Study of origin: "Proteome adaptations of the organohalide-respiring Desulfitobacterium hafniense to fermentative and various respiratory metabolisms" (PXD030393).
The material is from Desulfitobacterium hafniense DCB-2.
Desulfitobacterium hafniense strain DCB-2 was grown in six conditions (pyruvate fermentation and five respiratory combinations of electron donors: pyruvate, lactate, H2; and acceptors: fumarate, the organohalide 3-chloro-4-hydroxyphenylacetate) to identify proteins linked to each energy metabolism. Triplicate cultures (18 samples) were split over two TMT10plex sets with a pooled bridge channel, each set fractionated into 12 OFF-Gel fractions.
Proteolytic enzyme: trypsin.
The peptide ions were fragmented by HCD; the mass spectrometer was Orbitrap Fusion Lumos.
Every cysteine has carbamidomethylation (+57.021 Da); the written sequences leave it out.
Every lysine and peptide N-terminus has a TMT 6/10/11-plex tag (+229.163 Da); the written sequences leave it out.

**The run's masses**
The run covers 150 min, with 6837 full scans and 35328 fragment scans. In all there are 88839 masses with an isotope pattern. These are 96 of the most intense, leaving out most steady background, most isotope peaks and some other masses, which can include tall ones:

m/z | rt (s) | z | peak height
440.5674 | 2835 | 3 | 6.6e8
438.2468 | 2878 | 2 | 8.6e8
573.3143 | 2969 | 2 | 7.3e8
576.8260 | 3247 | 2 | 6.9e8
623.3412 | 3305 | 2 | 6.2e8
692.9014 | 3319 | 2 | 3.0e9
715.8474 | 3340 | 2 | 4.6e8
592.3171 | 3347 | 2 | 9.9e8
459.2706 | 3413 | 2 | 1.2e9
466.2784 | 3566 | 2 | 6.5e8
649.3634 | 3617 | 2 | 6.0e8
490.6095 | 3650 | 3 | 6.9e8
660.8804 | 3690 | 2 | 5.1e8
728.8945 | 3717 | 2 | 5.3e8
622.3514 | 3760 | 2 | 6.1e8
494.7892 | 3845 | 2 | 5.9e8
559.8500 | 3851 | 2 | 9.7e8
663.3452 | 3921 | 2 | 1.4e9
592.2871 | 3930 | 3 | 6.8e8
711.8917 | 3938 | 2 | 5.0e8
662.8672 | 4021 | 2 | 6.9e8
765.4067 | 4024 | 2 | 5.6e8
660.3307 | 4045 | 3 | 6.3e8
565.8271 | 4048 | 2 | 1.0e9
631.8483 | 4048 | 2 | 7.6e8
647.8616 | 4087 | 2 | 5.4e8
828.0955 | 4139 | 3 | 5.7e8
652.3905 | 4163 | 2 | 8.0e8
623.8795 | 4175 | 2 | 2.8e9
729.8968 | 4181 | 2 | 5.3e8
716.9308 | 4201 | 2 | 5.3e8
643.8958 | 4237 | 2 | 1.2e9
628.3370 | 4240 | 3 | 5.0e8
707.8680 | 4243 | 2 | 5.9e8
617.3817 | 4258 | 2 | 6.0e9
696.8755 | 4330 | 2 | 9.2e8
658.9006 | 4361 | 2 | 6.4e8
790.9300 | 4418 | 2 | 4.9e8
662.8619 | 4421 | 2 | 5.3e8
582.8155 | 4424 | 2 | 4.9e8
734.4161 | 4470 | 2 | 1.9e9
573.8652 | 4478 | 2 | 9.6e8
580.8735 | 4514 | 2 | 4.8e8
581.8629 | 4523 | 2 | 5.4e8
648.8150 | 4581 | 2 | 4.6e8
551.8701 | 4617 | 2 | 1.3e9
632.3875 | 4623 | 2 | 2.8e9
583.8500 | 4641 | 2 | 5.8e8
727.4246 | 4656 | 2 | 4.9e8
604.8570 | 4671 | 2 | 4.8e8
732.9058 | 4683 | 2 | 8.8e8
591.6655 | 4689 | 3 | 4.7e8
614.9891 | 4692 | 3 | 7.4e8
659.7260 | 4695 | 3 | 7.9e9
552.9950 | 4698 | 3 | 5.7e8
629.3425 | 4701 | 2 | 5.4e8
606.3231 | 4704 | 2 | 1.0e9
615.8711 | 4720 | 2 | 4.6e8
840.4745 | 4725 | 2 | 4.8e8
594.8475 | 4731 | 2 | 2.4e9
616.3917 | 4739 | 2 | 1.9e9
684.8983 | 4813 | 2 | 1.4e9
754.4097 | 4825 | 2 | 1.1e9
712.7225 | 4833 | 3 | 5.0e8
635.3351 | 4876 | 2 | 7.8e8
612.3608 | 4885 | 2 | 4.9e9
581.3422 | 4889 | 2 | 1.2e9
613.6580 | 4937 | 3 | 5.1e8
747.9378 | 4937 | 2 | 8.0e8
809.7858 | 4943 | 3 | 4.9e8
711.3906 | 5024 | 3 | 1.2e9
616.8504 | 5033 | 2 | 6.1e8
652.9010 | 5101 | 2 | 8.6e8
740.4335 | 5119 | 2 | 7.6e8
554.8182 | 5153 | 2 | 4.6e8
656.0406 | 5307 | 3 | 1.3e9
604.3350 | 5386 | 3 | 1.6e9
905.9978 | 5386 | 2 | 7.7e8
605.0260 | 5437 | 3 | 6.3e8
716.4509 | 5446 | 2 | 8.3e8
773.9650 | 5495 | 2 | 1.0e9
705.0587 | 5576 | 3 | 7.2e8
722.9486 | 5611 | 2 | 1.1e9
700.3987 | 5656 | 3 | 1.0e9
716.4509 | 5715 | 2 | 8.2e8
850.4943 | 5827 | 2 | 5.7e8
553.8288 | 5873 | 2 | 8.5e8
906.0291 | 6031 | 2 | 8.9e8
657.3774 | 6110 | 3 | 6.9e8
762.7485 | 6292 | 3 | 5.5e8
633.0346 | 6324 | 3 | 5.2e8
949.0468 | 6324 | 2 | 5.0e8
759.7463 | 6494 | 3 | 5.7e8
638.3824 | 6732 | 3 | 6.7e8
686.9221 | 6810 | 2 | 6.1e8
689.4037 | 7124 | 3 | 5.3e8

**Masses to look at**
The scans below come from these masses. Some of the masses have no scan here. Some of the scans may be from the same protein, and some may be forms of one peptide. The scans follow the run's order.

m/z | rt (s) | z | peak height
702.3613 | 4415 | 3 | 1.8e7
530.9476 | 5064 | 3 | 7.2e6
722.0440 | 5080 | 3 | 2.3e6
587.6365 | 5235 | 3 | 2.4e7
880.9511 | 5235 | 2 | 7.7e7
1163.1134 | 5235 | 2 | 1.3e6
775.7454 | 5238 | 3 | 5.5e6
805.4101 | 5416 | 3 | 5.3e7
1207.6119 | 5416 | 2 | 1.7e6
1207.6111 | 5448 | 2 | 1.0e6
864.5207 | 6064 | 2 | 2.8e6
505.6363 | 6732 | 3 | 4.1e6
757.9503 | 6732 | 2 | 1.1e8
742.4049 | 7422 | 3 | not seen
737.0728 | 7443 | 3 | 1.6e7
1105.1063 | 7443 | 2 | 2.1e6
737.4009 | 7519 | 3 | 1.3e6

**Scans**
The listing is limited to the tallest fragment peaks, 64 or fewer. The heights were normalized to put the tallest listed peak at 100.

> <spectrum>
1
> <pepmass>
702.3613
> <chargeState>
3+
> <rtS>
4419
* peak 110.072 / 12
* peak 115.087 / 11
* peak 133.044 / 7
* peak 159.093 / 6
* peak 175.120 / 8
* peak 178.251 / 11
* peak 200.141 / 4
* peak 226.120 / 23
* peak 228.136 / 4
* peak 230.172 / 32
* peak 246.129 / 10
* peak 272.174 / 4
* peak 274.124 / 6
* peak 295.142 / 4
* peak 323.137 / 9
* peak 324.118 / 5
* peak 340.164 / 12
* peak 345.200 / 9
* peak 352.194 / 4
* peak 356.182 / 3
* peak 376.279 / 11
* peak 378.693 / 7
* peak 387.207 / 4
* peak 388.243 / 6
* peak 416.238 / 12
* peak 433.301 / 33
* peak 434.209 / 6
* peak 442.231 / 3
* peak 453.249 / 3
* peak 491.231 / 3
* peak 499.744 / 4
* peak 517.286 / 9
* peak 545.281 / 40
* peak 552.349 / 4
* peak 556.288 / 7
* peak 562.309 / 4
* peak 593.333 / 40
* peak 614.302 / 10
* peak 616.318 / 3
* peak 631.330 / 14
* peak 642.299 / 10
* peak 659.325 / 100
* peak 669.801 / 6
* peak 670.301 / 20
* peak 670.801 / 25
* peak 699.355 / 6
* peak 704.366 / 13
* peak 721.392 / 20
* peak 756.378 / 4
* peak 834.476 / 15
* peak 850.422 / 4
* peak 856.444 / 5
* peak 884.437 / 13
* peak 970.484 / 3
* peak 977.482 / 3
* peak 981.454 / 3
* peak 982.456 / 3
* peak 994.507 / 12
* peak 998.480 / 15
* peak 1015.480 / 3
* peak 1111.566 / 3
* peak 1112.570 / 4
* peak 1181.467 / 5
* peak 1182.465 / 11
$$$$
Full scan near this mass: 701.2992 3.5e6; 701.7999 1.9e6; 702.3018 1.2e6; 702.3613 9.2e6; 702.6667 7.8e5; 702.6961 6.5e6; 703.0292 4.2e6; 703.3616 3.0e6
ID: DAENPQNLCLQCGK
Posterior probability: 0.99
From: 4Fe-4S ferredoxin-type domain-containing protein (Dhaf_3083, B8G045)
Ion assignments: 133.044 = Imm-C(cam), 200.141 = internal NL-CO, 226.120 = internal PQ, 228.136 = internal NL, 230.172 = intact tag, 246.129 = internal LC-CO, 274.124 = internal LC, 340.164 = internal NPQ, 345.200 = b1, 376.279 = y1, 387.207 = internal LCL, 388.243 = a2, 416.238 = b2, 433.301 = y2, 453.249 = internal PQNL, 517.286 = a3, 545.281 = b3, 593.333 = y3, 631.330 = a4, 642.299 = b4-NH3, 659.325 = b4, 704.366 = y4-NH3, 721.392 = y4, 756.378 = b5, 834.476 = y5, 856.444 = a6, 884.437 = b6, 970.484 = a7, 977.482 = y6-NH3, 981.454 = b7-NH3, 982.456 = b7-NH3 isotope, 994.507 = y6, 998.480 = b7, 1111.566 = b8, 1112.570 = b8 isotope

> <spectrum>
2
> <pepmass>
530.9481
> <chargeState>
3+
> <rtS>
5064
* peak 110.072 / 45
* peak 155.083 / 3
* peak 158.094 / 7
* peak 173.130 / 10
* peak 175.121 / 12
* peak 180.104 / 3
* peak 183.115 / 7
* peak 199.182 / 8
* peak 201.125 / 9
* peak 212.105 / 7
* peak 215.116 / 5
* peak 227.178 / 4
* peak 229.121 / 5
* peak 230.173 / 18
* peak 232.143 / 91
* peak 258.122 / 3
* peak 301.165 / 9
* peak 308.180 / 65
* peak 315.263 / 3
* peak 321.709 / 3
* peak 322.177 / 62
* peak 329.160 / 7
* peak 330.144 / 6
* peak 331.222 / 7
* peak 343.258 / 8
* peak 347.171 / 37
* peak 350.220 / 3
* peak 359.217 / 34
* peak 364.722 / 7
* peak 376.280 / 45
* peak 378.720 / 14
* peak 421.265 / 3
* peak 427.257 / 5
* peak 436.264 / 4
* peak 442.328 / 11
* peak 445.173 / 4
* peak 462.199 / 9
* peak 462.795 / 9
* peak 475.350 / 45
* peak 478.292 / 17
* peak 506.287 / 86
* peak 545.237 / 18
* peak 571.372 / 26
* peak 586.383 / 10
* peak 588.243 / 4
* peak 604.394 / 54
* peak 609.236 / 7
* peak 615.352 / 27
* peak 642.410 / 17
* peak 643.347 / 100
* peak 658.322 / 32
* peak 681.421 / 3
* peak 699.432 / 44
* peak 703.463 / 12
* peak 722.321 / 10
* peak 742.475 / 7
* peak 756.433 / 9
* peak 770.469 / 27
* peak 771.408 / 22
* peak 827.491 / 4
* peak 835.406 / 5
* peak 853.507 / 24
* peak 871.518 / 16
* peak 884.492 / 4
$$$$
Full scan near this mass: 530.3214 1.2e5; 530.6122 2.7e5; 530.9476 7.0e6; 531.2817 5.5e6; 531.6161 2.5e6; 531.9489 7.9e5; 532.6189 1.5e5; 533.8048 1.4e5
ID: EFHIILM[Oxidation]DN[Deamidated]GR
Posterior probability: 0.99
From: 4Fe-4S ferredoxin-type domain-containing protein (Dhaf_3083, B8G045)
Ion assignments: 110.072 = Imm-H, 158.094 = y1-NH3, 175.121 = y1, 199.182 = internal II-CO, 215.116 = y2-NH3, 227.178 = internal II, 230.173 = intact tag, 232.143 = y2, 322.177 = b3 2+, 329.160 = y3-H2O, 330.144 = y3-NH3, 331.222 = a1, 347.171 = y3, 359.217 = b1, 378.720 = b4 2+, 445.173 = y4-NH3, 462.199 = y4, 478.292 = a2, 506.287 = b2, 545.237 = y5-CH4SO, 609.236 = y5, 615.352 = a3, 643.347 = b3, 658.322 = y6-CH4SO, 722.321 = y6, 756.433 = b4, 771.408 = y7-CH4SO, 835.406 = y7, 884.492 = y8-CH4SO

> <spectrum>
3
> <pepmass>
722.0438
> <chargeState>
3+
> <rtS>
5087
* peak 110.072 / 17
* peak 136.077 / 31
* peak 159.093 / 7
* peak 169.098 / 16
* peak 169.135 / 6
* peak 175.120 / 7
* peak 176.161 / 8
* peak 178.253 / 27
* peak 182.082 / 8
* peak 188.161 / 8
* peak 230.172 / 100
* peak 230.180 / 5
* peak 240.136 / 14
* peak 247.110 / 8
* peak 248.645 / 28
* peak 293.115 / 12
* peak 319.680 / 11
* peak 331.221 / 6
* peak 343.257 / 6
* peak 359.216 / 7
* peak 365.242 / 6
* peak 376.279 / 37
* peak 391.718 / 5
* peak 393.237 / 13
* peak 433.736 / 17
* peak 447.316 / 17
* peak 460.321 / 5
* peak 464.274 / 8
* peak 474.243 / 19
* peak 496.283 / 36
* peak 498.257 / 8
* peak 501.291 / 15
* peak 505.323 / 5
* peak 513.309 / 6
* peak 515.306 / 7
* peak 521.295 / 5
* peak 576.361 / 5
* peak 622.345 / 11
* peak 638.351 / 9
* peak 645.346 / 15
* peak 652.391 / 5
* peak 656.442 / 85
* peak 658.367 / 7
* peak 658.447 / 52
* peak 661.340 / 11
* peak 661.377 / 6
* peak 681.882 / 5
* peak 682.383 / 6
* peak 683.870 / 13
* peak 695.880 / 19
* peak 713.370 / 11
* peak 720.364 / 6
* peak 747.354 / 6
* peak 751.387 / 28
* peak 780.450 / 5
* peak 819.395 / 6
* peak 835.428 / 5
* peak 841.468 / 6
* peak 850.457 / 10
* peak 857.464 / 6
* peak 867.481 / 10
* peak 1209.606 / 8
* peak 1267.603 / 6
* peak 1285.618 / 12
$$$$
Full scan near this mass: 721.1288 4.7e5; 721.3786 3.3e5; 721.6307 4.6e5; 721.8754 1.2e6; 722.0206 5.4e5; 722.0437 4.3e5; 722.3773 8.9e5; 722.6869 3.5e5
ID: AAEHLDEM[Oxidation]IEQFEK
Posterior probability: 0.90
From: 4Fe-4S ferredoxin-type domain-containing protein (Dhaf_3083, B8G045)
Ion assignments: 110.072 = Imm-H, 230.172 = intact tag, 319.680 = b4 2+, 376.279 = y1, 433.736 = b6 2+, 498.257 = b7 2+, 501.291 = b3, 505.323 = y2, 638.351 = b4, 652.391 = y3, 780.450 = y4

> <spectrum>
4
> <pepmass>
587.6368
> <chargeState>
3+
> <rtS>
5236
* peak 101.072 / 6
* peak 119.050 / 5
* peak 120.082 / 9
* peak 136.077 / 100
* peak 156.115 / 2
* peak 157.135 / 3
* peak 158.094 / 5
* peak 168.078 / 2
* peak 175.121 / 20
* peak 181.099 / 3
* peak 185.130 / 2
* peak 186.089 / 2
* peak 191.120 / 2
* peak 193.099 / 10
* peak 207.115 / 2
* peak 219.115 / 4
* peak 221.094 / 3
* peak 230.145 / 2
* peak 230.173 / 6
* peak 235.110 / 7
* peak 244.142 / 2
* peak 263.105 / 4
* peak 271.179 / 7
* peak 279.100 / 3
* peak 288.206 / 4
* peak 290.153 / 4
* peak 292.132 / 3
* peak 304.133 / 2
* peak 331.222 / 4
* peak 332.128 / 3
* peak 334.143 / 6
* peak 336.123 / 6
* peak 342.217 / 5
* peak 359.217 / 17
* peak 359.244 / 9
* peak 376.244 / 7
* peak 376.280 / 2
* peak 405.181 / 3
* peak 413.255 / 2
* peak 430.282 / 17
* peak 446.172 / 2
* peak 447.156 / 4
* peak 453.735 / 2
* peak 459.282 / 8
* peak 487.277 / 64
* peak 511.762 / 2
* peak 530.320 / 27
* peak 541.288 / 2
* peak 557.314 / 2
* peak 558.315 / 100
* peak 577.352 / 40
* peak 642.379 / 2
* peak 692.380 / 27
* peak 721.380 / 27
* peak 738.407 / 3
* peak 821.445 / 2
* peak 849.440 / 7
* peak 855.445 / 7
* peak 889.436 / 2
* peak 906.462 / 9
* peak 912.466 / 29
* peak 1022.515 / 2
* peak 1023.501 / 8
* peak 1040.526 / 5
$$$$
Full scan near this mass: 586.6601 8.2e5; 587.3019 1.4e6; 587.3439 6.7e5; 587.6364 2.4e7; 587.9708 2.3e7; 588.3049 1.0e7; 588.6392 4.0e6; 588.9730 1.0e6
ID: EQAYQGYDFAALR
Posterior probability: 0.99
From: 4Fe-4S ferredoxin-type domain-containing protein (Dhaf_3083, B8G045)
Ion assignments: 101.072 = Imm-Q, 120.082 = Imm-F, 136.077 = Imm-Y, 157.135 = internal AL-CO, 158.094 = y1-NH3, 175.121 = y1, 185.130 = internal AL, 186.089 = internal QG, 191.120 = internal FA-CO, 193.099 = internal GY-CO, 207.115 = internal AY-CO, 219.115 = internal FA, 221.094 = internal GY, 230.173 = intact tag, 235.110 = internal AY, 263.105 = internal DF, 271.179 = y2-NH3, 279.100 = internal YD, 288.206 = y2, 290.153 = internal FAA, 292.132 = internal YQ, 331.222 = a1, 334.143 = internal DFA, 336.123 = internal GYD, 342.217 = y3-NH3, 359.217 = b1, 359.244 = y3, 405.181 = internal DFAA, 413.255 = y4-NH3, 430.282 = y4, 459.282 = a2, 487.277 = b2, 511.762 = y9-H2O 2+, 530.320 = a3, 541.288 = b3-NH3, 558.315 = b3, 577.352 = y5, 692.380 = y6, 721.380 = b4, 821.445 = a5, 849.440 = b5, 855.445 = y7, 889.436 = b6-NH3, 906.462 = b6, 912.466 = y8, 1022.515 = y9-H2O, 1023.501 = y9-NH3, 1040.526 = y9

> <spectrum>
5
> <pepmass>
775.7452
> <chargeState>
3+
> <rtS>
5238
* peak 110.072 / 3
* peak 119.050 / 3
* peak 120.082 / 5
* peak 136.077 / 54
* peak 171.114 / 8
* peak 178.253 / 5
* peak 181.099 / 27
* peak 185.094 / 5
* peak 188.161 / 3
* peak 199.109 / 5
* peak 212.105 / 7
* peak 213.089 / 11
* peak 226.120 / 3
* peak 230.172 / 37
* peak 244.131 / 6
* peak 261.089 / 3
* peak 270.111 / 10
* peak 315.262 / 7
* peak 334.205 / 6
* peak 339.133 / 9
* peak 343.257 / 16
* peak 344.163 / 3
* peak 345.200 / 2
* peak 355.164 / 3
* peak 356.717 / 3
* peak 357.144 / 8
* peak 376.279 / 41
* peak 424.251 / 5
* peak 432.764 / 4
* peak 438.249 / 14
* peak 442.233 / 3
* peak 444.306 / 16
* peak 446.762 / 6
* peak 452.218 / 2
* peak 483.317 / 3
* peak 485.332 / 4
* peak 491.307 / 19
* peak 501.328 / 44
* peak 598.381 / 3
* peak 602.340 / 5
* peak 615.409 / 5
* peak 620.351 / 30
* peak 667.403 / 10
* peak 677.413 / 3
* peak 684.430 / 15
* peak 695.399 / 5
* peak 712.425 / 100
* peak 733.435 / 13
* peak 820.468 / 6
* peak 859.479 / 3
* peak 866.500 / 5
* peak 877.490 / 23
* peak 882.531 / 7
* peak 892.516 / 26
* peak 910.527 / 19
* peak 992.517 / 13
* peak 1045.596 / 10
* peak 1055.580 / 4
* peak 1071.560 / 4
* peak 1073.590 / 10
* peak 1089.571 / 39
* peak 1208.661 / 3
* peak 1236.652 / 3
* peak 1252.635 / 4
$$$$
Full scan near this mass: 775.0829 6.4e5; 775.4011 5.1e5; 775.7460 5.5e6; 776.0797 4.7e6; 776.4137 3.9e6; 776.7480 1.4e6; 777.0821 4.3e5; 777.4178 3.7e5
ID: ITGPNPTYYPDGSIEDK
Posterior probability: 0.99
From: 4Fe-4S ferredoxin-type domain-containing protein (Dhaf_3083, B8G045)
Ion assignments: 136.077 = Imm-Y, 171.114 = internal PT-CO, 181.099 = internal PT-H2O, 185.094 = internal PD-CO, 199.109 = internal PT, 212.105 = internal PN, 213.089 = internal PD, 230.172 = intact tag, 270.111 = internal PDG, 315.262 = a1, 343.257 = b1, 357.144 = internal PDGS, 376.279 = y1, 444.306 = b2, 483.317 = b3-H2O, 491.307 = y2, 501.328 = b3, 598.381 = b4, 602.340 = y3-H2O, 620.351 = y3, 684.430 = a5, 695.399 = b5-NH3, 712.425 = b5, 733.435 = y4, 820.468 = y5, 859.479 = y6-H2O, 877.490 = y6, 882.531 = a7, 892.516 = b7-H2O, 910.527 = b7, 992.517 = y7, 1045.596 = a8, 1055.580 = b8-H2O, 1071.560 = y8-H2O, 1073.590 = b8, 1089.571 = y8, 1208.661 = a9, 1236.652 = b9, 1252.635 = y9

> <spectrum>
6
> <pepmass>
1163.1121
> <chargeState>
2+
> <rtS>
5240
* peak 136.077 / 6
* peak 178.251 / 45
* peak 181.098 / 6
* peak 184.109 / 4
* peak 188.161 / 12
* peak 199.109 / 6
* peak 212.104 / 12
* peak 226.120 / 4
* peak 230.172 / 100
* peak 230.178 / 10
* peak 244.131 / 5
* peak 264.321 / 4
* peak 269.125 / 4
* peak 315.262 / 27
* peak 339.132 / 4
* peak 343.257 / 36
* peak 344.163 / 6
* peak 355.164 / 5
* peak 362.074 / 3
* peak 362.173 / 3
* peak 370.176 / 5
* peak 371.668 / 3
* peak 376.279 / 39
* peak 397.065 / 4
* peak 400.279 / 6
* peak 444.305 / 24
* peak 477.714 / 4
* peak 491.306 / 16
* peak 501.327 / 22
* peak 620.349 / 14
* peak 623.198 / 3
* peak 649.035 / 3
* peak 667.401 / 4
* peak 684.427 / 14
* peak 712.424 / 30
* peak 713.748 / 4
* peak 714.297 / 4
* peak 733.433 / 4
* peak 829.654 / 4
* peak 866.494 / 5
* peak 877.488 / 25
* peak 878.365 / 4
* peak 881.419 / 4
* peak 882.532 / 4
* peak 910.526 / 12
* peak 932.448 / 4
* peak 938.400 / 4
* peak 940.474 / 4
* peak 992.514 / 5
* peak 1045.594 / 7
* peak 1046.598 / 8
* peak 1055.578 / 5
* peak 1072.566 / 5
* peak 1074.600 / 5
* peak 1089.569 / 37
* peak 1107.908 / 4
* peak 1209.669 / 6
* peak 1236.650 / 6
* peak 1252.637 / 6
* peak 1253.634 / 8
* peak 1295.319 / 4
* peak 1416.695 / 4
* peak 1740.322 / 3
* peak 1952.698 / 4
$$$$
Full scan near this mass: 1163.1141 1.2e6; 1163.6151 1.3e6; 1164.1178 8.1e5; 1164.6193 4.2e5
The same neutral mass as scan 5, in a different charge state and at about the same time. Shared peaks include scan 5's y1, y2, y3, y4, y6, y7, y8 and y9.
ID: ITGPNPTYYPDGSIEDK
Posterior probability: 0.99
From: 4Fe-4S ferredoxin-type domain-containing protein (Dhaf_3083, B8G045)
Ion assignments: 136.077 = Imm-Y, 181.098 = internal PT-H2O, 184.109 = internal PN-CO, 199.109 = internal PT, 212.104 = internal PN, 230.172 = intact tag, 269.125 = internal GPN, 315.262 = a1, 343.257 = b1, 344.163 = internal PTY-H2O, 362.173 = internal PTY, 370.176 = internal TGPN, 376.279 = y1, 444.305 = b2, 491.306 = y2, 501.327 = b3, 620.349 = y3, 684.427 = a5, 712.424 = b5, 733.433 = y4, 877.488 = y6, 882.532 = a7, 910.526 = b7, 992.514 = y7, 1055.578 = b8-H2O, 1089.569 = y8, 1236.650 = b9, 1252.637 = y9, 1253.634 = y9 isotope

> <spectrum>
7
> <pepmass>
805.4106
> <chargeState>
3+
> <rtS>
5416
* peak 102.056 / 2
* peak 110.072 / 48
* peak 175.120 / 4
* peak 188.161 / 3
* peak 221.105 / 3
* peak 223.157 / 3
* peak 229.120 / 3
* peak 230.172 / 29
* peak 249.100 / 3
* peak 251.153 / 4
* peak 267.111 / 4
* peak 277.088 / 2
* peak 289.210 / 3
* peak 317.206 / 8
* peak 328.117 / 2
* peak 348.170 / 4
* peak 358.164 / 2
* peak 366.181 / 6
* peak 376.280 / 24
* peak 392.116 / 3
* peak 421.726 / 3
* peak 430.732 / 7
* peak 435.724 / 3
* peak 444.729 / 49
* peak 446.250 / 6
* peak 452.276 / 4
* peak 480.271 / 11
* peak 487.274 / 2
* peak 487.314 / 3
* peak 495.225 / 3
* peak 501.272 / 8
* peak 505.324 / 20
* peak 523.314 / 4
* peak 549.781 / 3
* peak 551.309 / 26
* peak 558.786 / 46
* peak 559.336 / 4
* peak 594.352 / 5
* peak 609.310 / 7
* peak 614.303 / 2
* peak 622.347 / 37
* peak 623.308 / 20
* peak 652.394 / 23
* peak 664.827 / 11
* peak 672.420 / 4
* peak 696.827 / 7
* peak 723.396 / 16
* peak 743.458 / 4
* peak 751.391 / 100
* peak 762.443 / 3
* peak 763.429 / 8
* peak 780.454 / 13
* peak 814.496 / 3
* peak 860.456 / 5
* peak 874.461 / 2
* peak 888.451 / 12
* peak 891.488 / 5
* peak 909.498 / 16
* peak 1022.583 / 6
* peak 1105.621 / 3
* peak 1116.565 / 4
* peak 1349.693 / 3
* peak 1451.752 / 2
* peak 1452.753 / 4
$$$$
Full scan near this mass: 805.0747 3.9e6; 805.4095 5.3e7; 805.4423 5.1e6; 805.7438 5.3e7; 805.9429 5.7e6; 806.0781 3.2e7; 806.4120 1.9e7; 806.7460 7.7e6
Compared with scan 3, this peptide measures about 250.10 Da heavier. Shared peaks include scan 3's y1, y2, y3 and y4. Moved by the same mass, divided by the ion's charge: that scan's b3 to 751.391 (b5 here), b4 to 888.451 (b6 here), b4 2+ to 444.729 (b6 2+ here), b6 2+ to 558.786 (b8 2+ here), b7 2+ to 623.308 (b9 2+ here).
ID: SYAAEHLDEM[Oxidation]IEQFEK
Posterior probability: 0.99
From: 4Fe-4S ferredoxin-type domain-containing protein (Dhaf_3083, B8G045)
Ion assignments: 102.056 = Imm-E, 110.072 = Imm-H, 223.157 = internal HL-CO, 229.120 = internal LD, 230.172 = intact tag, 249.100 = internal EH-H2O, 251.153 = internal HL, 267.111 = internal EH, 277.088 = internal EM[Oxidation], 289.210 = a1, 317.206 = b1, 358.164 = internal LDE, 366.181 = internal HLD, 376.280 = y1, 392.116 = internal DEM[Oxidation], 435.724 = b6-H2O 2+, 444.729 = b6 2+, 446.250 = y5-H2O 2+, 452.276 = a2, 480.271 = b2, 487.314 = y2-H2O, 495.225 = internal EHLD, 501.272 = b7 2+, 505.324 = y2, 523.314 = a3, 549.781 = b8-H2O 2+, 551.309 = b3, 558.786 = b8 2+, 594.352 = a4, 614.303 = b9-H2O 2+, 622.347 = b4, 623.308 = b9 2+, 652.394 = y3, 696.827 = b10 2+, 723.396 = a5, 751.391 = b5, 762.443 = y4-H2O, 763.429 = y4-NH3, 780.454 = y4, 860.456 = a6, 888.451 = b6, 891.488 = y5-H2O, 909.498 = y5, 1022.583 = y6, 1105.621 = y7-CH4SO, 1116.565 = b8, 1349.693 = y9-CH4SO

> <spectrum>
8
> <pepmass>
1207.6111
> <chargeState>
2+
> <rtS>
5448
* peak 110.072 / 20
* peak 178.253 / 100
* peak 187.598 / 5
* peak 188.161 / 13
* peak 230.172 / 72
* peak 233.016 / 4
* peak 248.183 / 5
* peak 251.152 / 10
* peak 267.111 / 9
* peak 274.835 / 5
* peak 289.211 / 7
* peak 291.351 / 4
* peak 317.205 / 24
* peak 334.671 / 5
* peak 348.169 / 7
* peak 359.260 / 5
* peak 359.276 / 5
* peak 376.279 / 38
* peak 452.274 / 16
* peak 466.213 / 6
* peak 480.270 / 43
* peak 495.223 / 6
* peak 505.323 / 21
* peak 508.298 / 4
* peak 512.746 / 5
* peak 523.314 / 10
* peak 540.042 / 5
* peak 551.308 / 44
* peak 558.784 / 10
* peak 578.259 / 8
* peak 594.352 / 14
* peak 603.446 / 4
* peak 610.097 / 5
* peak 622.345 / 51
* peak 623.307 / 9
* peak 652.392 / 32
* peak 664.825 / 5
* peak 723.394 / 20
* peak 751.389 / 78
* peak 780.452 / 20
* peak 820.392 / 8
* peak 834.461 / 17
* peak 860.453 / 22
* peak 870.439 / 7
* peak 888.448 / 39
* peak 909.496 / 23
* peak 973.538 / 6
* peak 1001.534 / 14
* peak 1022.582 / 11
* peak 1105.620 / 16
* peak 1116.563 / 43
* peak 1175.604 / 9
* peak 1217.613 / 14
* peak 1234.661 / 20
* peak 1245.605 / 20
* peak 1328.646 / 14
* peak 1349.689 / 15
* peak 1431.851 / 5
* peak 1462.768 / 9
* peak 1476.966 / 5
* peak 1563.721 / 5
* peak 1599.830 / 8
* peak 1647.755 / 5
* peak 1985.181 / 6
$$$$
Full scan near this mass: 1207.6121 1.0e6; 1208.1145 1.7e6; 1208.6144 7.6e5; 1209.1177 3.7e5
The same neutral mass as scan 7, at another charge. Shared peaks include that scan's b8 2+, b9 2+, y1, y2, y3, y4, y5 and y6.
ID: SYAAEHLDEM[Oxidation]IEQFEK
Posterior probability: 0.99
From: 4Fe-4S ferredoxin-type domain-containing protein (Dhaf_3083, B8G045)
Ion assignments: 110.072 = Imm-H, 230.172 = intact tag, 251.152 = internal HL, 267.111 = internal EH, 289.211 = a1, 317.205 = b1, 376.279 = y1, 452.274 = a2, 480.270 = b2, 495.223 = internal EHLD, 505.323 = y2, 523.314 = a3, 551.308 = b3, 558.784 = b8 2+, 594.352 = a4, 622.345 = b4, 623.307 = b9 2+, 652.392 = y3, 723.394 = a5, 751.389 = b5, 780.452 = y4, 860.453 = a6, 870.439 = b6-H2O, 888.448 = b6, 909.496 = y5, 973.538 = a7, 1001.534 = b7, 1022.582 = y6, 1105.620 = y7-CH4SO, 1116.563 = b8, 1217.613 = a9, 1234.661 = y8-CH4SO, 1245.605 = b9, 1328.646 = b10-CH4SO, 1349.689 = y9-CH4SO, 1462.768 = y10-CH4SO, 1599.830 = y11-CH4SO

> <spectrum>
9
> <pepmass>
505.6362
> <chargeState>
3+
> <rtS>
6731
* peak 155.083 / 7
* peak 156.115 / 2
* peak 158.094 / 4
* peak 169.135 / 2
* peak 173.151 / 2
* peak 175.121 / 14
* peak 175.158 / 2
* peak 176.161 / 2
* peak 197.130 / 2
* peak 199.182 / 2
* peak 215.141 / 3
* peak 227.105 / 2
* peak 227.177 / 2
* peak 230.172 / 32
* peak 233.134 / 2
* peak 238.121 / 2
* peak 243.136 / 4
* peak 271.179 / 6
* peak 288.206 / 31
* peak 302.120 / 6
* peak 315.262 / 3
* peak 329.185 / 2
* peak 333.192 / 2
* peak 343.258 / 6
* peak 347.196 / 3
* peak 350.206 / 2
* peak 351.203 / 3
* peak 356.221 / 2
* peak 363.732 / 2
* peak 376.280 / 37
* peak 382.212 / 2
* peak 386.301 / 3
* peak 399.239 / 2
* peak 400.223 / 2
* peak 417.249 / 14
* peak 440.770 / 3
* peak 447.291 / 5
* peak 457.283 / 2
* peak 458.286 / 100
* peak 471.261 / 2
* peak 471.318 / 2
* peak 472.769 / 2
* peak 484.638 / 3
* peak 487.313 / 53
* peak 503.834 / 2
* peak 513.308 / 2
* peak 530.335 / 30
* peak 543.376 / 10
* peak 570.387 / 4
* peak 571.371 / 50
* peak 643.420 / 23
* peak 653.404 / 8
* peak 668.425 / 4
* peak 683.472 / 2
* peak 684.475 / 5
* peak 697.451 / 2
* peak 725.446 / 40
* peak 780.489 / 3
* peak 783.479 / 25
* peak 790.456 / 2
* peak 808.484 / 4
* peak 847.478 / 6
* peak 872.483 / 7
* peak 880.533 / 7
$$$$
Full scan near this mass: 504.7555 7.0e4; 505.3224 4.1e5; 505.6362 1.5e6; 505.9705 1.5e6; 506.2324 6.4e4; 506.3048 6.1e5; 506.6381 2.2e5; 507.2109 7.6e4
ID: LDIPGM[Oxidation]ILEIR
Posterior probability: 0.99
From: 4Fe-4S ferredoxin-type domain-containing protein (Dhaf_3083, B8G045)
Ion assignments: 155.083 = internal PG, 158.094 = y1-NH3, 175.121 = y1, 199.182 = internal IL-CO, 215.141 = internal LE-CO, 227.177 = internal IL, 230.172 = intact tag, 243.136 = internal LE, 271.179 = y2-NH3, 288.206 = y2, 302.120 = internal PGM[Oxidation], 315.262 = a1, 343.258 = b1, 356.221 = internal ILE, 399.239 = y3-H2O, 400.223 = y3-NH3, 417.249 = y3, 440.770 = y8-CH4SO 2+, 458.286 = b2, 472.769 = y8 2+, 513.308 = y4-NH3, 530.335 = y4, 543.376 = a3, 571.371 = b3, 643.420 = y5, 668.425 = b4, 697.451 = a5, 725.446 = b5, 783.479 = y7-CH4SO, 790.456 = y6, 808.484 = b6-CH4SO, 847.478 = y7, 872.483 = b6, 880.533 = y8-CH4SO

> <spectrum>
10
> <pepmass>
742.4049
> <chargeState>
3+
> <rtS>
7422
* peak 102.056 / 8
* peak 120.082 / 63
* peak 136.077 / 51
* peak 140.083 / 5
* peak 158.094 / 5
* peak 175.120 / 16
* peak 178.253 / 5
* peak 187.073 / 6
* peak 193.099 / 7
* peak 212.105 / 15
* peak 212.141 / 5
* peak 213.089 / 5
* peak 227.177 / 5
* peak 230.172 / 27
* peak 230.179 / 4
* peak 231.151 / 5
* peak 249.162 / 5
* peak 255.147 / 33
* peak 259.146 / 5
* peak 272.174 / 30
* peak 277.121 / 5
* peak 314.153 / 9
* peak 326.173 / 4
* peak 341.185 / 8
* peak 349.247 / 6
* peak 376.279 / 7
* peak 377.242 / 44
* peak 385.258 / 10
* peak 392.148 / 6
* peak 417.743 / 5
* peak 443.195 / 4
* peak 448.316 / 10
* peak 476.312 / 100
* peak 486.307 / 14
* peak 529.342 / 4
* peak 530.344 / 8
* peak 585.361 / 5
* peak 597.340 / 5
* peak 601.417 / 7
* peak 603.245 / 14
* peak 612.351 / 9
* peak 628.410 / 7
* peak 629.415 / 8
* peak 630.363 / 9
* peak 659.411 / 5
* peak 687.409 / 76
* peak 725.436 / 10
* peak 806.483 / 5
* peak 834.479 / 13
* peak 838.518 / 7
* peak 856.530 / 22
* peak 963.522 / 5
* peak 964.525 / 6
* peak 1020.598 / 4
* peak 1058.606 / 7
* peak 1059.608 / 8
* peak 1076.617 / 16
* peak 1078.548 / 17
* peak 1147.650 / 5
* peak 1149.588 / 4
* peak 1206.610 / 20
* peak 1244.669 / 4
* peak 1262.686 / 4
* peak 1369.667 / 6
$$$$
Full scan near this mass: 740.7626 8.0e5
ID: not identified

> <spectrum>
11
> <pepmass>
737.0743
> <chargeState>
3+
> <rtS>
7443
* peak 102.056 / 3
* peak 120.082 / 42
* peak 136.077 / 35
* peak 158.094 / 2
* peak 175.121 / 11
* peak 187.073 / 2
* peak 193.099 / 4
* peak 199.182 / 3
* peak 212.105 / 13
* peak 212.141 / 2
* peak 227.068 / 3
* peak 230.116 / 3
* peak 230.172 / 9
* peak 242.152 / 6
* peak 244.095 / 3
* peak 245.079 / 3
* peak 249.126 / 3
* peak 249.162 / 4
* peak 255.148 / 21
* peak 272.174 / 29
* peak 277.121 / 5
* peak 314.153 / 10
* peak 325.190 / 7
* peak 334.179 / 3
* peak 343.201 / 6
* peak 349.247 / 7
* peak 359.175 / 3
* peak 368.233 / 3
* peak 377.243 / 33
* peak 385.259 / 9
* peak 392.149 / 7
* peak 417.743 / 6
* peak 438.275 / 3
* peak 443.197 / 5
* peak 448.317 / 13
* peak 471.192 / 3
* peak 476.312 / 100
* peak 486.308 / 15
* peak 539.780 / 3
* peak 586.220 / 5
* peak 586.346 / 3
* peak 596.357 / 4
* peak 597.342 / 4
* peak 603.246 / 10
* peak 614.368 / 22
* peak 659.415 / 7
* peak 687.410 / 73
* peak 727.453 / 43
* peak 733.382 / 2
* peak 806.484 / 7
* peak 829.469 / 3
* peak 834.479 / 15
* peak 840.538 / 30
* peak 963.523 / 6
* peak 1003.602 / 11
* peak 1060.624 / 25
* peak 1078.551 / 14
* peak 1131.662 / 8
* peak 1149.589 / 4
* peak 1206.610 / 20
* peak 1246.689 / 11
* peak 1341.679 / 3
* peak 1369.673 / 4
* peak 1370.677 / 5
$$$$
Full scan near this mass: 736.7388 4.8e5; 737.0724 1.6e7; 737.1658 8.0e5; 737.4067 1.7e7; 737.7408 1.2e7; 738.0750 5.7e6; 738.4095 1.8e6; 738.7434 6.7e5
ID: FVPNFEDAGYILQTLPR
Posterior probability: 0.99
From: 4Fe-4S ferredoxin-type domain-containing protein (Dhaf_3083, B8G045)
Ion assignments: 102.056 = Imm-E, 120.082 = Imm-F, 136.077 = Imm-Y, 158.094 = y1-NH3, 175.121 = y1, 187.073 = internal DA, 212.105 = internal PN, 227.068 = internal ED-H2O, 230.116 = internal QT, 230.172 = intact tag, 242.152 = internal LQ, 244.095 = internal DAG, 245.079 = internal ED, 249.126 = internal FE-CO, 255.148 = y2-NH3, 272.174 = y2, 277.121 = internal FE, 325.190 = internal LQT-H2O, 334.179 = internal GYI, 343.201 = internal LQT, 349.247 = a1, 359.175 = internal PNF, 368.233 = y3-NH3, 377.243 = b1, 385.259 = y3, 392.149 = internal FED, 448.317 = a2, 476.312 = b2, 486.308 = y4, 596.357 = y5-H2O, 597.342 = y5-NH3, 603.246 = internal PNFED, 614.368 = y5, 659.415 = a4, 687.410 = b4, 727.453 = y6, 806.484 = a5, 834.479 = b5, 840.538 = y7, 963.523 = b6, 1003.602 = y8, 1060.624 = y9, 1078.551 = b7, 1131.662 = y10, 1149.589 = b8, 1206.610 = b9, 1246.689 = y11, 1341.679 = a10, 1369.673 = b10, 1370.677 = b10 isotope

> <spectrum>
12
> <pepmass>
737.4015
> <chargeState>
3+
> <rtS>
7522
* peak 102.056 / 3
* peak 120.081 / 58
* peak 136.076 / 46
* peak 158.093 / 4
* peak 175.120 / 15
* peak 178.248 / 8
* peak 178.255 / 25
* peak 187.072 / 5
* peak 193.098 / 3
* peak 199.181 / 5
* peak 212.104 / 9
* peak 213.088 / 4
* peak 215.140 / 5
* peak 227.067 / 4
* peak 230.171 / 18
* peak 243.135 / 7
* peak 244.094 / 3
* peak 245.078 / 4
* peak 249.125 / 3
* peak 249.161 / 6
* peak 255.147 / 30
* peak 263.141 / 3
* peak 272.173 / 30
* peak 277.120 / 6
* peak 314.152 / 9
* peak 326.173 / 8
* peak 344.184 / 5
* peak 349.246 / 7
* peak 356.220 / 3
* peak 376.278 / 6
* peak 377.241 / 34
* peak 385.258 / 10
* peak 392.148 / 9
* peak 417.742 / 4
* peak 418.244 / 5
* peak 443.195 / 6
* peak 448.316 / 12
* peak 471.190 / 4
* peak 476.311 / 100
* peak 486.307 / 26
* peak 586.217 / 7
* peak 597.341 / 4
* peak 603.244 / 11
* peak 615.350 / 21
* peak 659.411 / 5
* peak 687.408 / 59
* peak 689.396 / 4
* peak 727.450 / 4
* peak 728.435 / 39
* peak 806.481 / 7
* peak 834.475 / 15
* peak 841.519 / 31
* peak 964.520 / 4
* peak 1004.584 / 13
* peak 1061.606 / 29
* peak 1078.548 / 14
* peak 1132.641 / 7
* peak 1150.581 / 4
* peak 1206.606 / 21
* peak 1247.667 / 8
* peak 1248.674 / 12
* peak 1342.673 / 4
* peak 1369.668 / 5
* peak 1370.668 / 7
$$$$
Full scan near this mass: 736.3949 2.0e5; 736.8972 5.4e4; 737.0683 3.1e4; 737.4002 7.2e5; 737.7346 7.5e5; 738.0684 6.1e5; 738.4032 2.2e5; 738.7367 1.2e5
Against scan 11, the neutral mass is about 0.98 Da heavier. Shared peaks include scan 11's b5, b7, b9, b10, y1, y2, y3 and y4. Shifted by that mass: scan 11's y5 to 615.350, y6 to 728.435, y7 to 841.519, y8 to 1004.584, y9 to 1061.606.
ID: FVPNFEDAGYILQ[Deamidated]TLPR
Posterior probability: 0.99
From: 4Fe-4S ferredoxin-type domain-containing protein (Dhaf_3083, B8G045)
Ion assignments: 102.056 = Imm-E, 120.081 = Imm-F, 136.076 = Imm-Y, 158.093 = y1-NH3, 175.120 = y1, 187.072 = internal DA, 212.104 = internal PN, 215.140 = internal TL, 227.067 = internal ED-H2O, 230.171 = intact tag, 243.135 = internal LQ[Deamidated], 244.094 = internal DAG, 245.078 = internal ED, 249.125 = internal FE-CO, 255.147 = y2-NH3, 272.173 = y2, 277.120 = internal FE, 326.173 = internal LQ[Deamidated]T-H2O, 344.184 = internal LQ[Deamidated]T, 349.246 = a1, 356.220 = internal ILQ[Deamidated], 377.241 = b1, 385.258 = y3, 392.148 = internal FED, 448.316 = a2, 476.311 = b2, 486.307 = y4, 597.341 = y5-H2O, 603.244 = internal PNFED, 615.350 = y5, 659.411 = a4, 687.408 = b4, 728.435 = y6, 806.481 = a5, 834.475 = b5, 841.519 = y7, 1004.584 = y8, 1061.606 = y9, 1078.548 = b7, 1132.641 = y10, 1206.606 = b9, 1247.667 = y11, 1369.668 = b10, 1370.668 = b10 isotope

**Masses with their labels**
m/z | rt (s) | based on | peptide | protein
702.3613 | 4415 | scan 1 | DAENPQNLCLQCGK | 4Fe-4S ferredoxin-type domain-containing protein (B8G045)
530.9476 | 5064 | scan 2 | EFHIILM[Oxidation]DN[Deamidated]GR | 4Fe-4S ferredoxin-type domain-containing protein (B8G045)
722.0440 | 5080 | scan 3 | AAEHLDEM[Oxidation]IEQFEK | 4Fe-4S ferredoxin-type domain-containing protein (B8G045)
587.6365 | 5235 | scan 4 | EQAYQGYDFAALR | 4Fe-4S ferredoxin-type domain-containing protein (B8G045)
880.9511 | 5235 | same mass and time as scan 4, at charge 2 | EQAYQGYDFAALR | 4Fe-4S ferredoxin-type domain-containing protein (B8G045)
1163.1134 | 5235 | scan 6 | ITGPNPTYYPDGSIEDK | 4Fe-4S ferredoxin-type domain-containing protein (B8G045)
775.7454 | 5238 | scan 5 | ITGPNPTYYPDGSIEDK | 4Fe-4S ferredoxin-type domain-containing protein (B8G045)
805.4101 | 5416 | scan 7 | SYAAEHLDEM[Oxidation]IEQFEK | 4Fe-4S ferredoxin-type domain-containing protein (B8G045)
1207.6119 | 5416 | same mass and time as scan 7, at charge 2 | SYAAEHLDEM[Oxidation]IEQFEK | 4Fe-4S ferredoxin-type domain-containing protein (B8G045)
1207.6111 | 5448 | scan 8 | SYAAEHLDEM[Oxidation]IEQFEK | 4Fe-4S ferredoxin-type domain-containing protein (B8G045)
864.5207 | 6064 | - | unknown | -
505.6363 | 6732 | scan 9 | LDIPGM[Oxidation]ILEIR | 4Fe-4S ferredoxin-type domain-containing protein (B8G045)
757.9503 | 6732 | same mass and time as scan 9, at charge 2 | LDIPGM[Oxidation]ILEIR | 4Fe-4S ferredoxin-type domain-containing protein (B8G045)
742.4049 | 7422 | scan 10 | unknown | -
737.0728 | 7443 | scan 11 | FVPNFEDAGYILQTLPR | 4Fe-4S ferredoxin-type domain-containing protein (B8G045)
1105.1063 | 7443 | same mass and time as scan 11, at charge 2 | FVPNFEDAGYILQTLPR | 4Fe-4S ferredoxin-type domain-containing protein (B8G045)
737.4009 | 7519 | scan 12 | FVPNFEDAGYILQ[Deamidated]TLPR | 4Fe-4S ferredoxin-type domain-containing protein (B8G045)

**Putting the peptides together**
- Scans 1, 2, 3, 4, 5, 6, 7, 8, 9, 11 and 12: 8 peptides of 4Fe-4S ferredoxin-type domain-containing protein (Dhaf_3083, B8G045). These scans cover residues 35-47, 55-70, 239-255, 269-296, 353-366 and 375-385 of its 717 residues.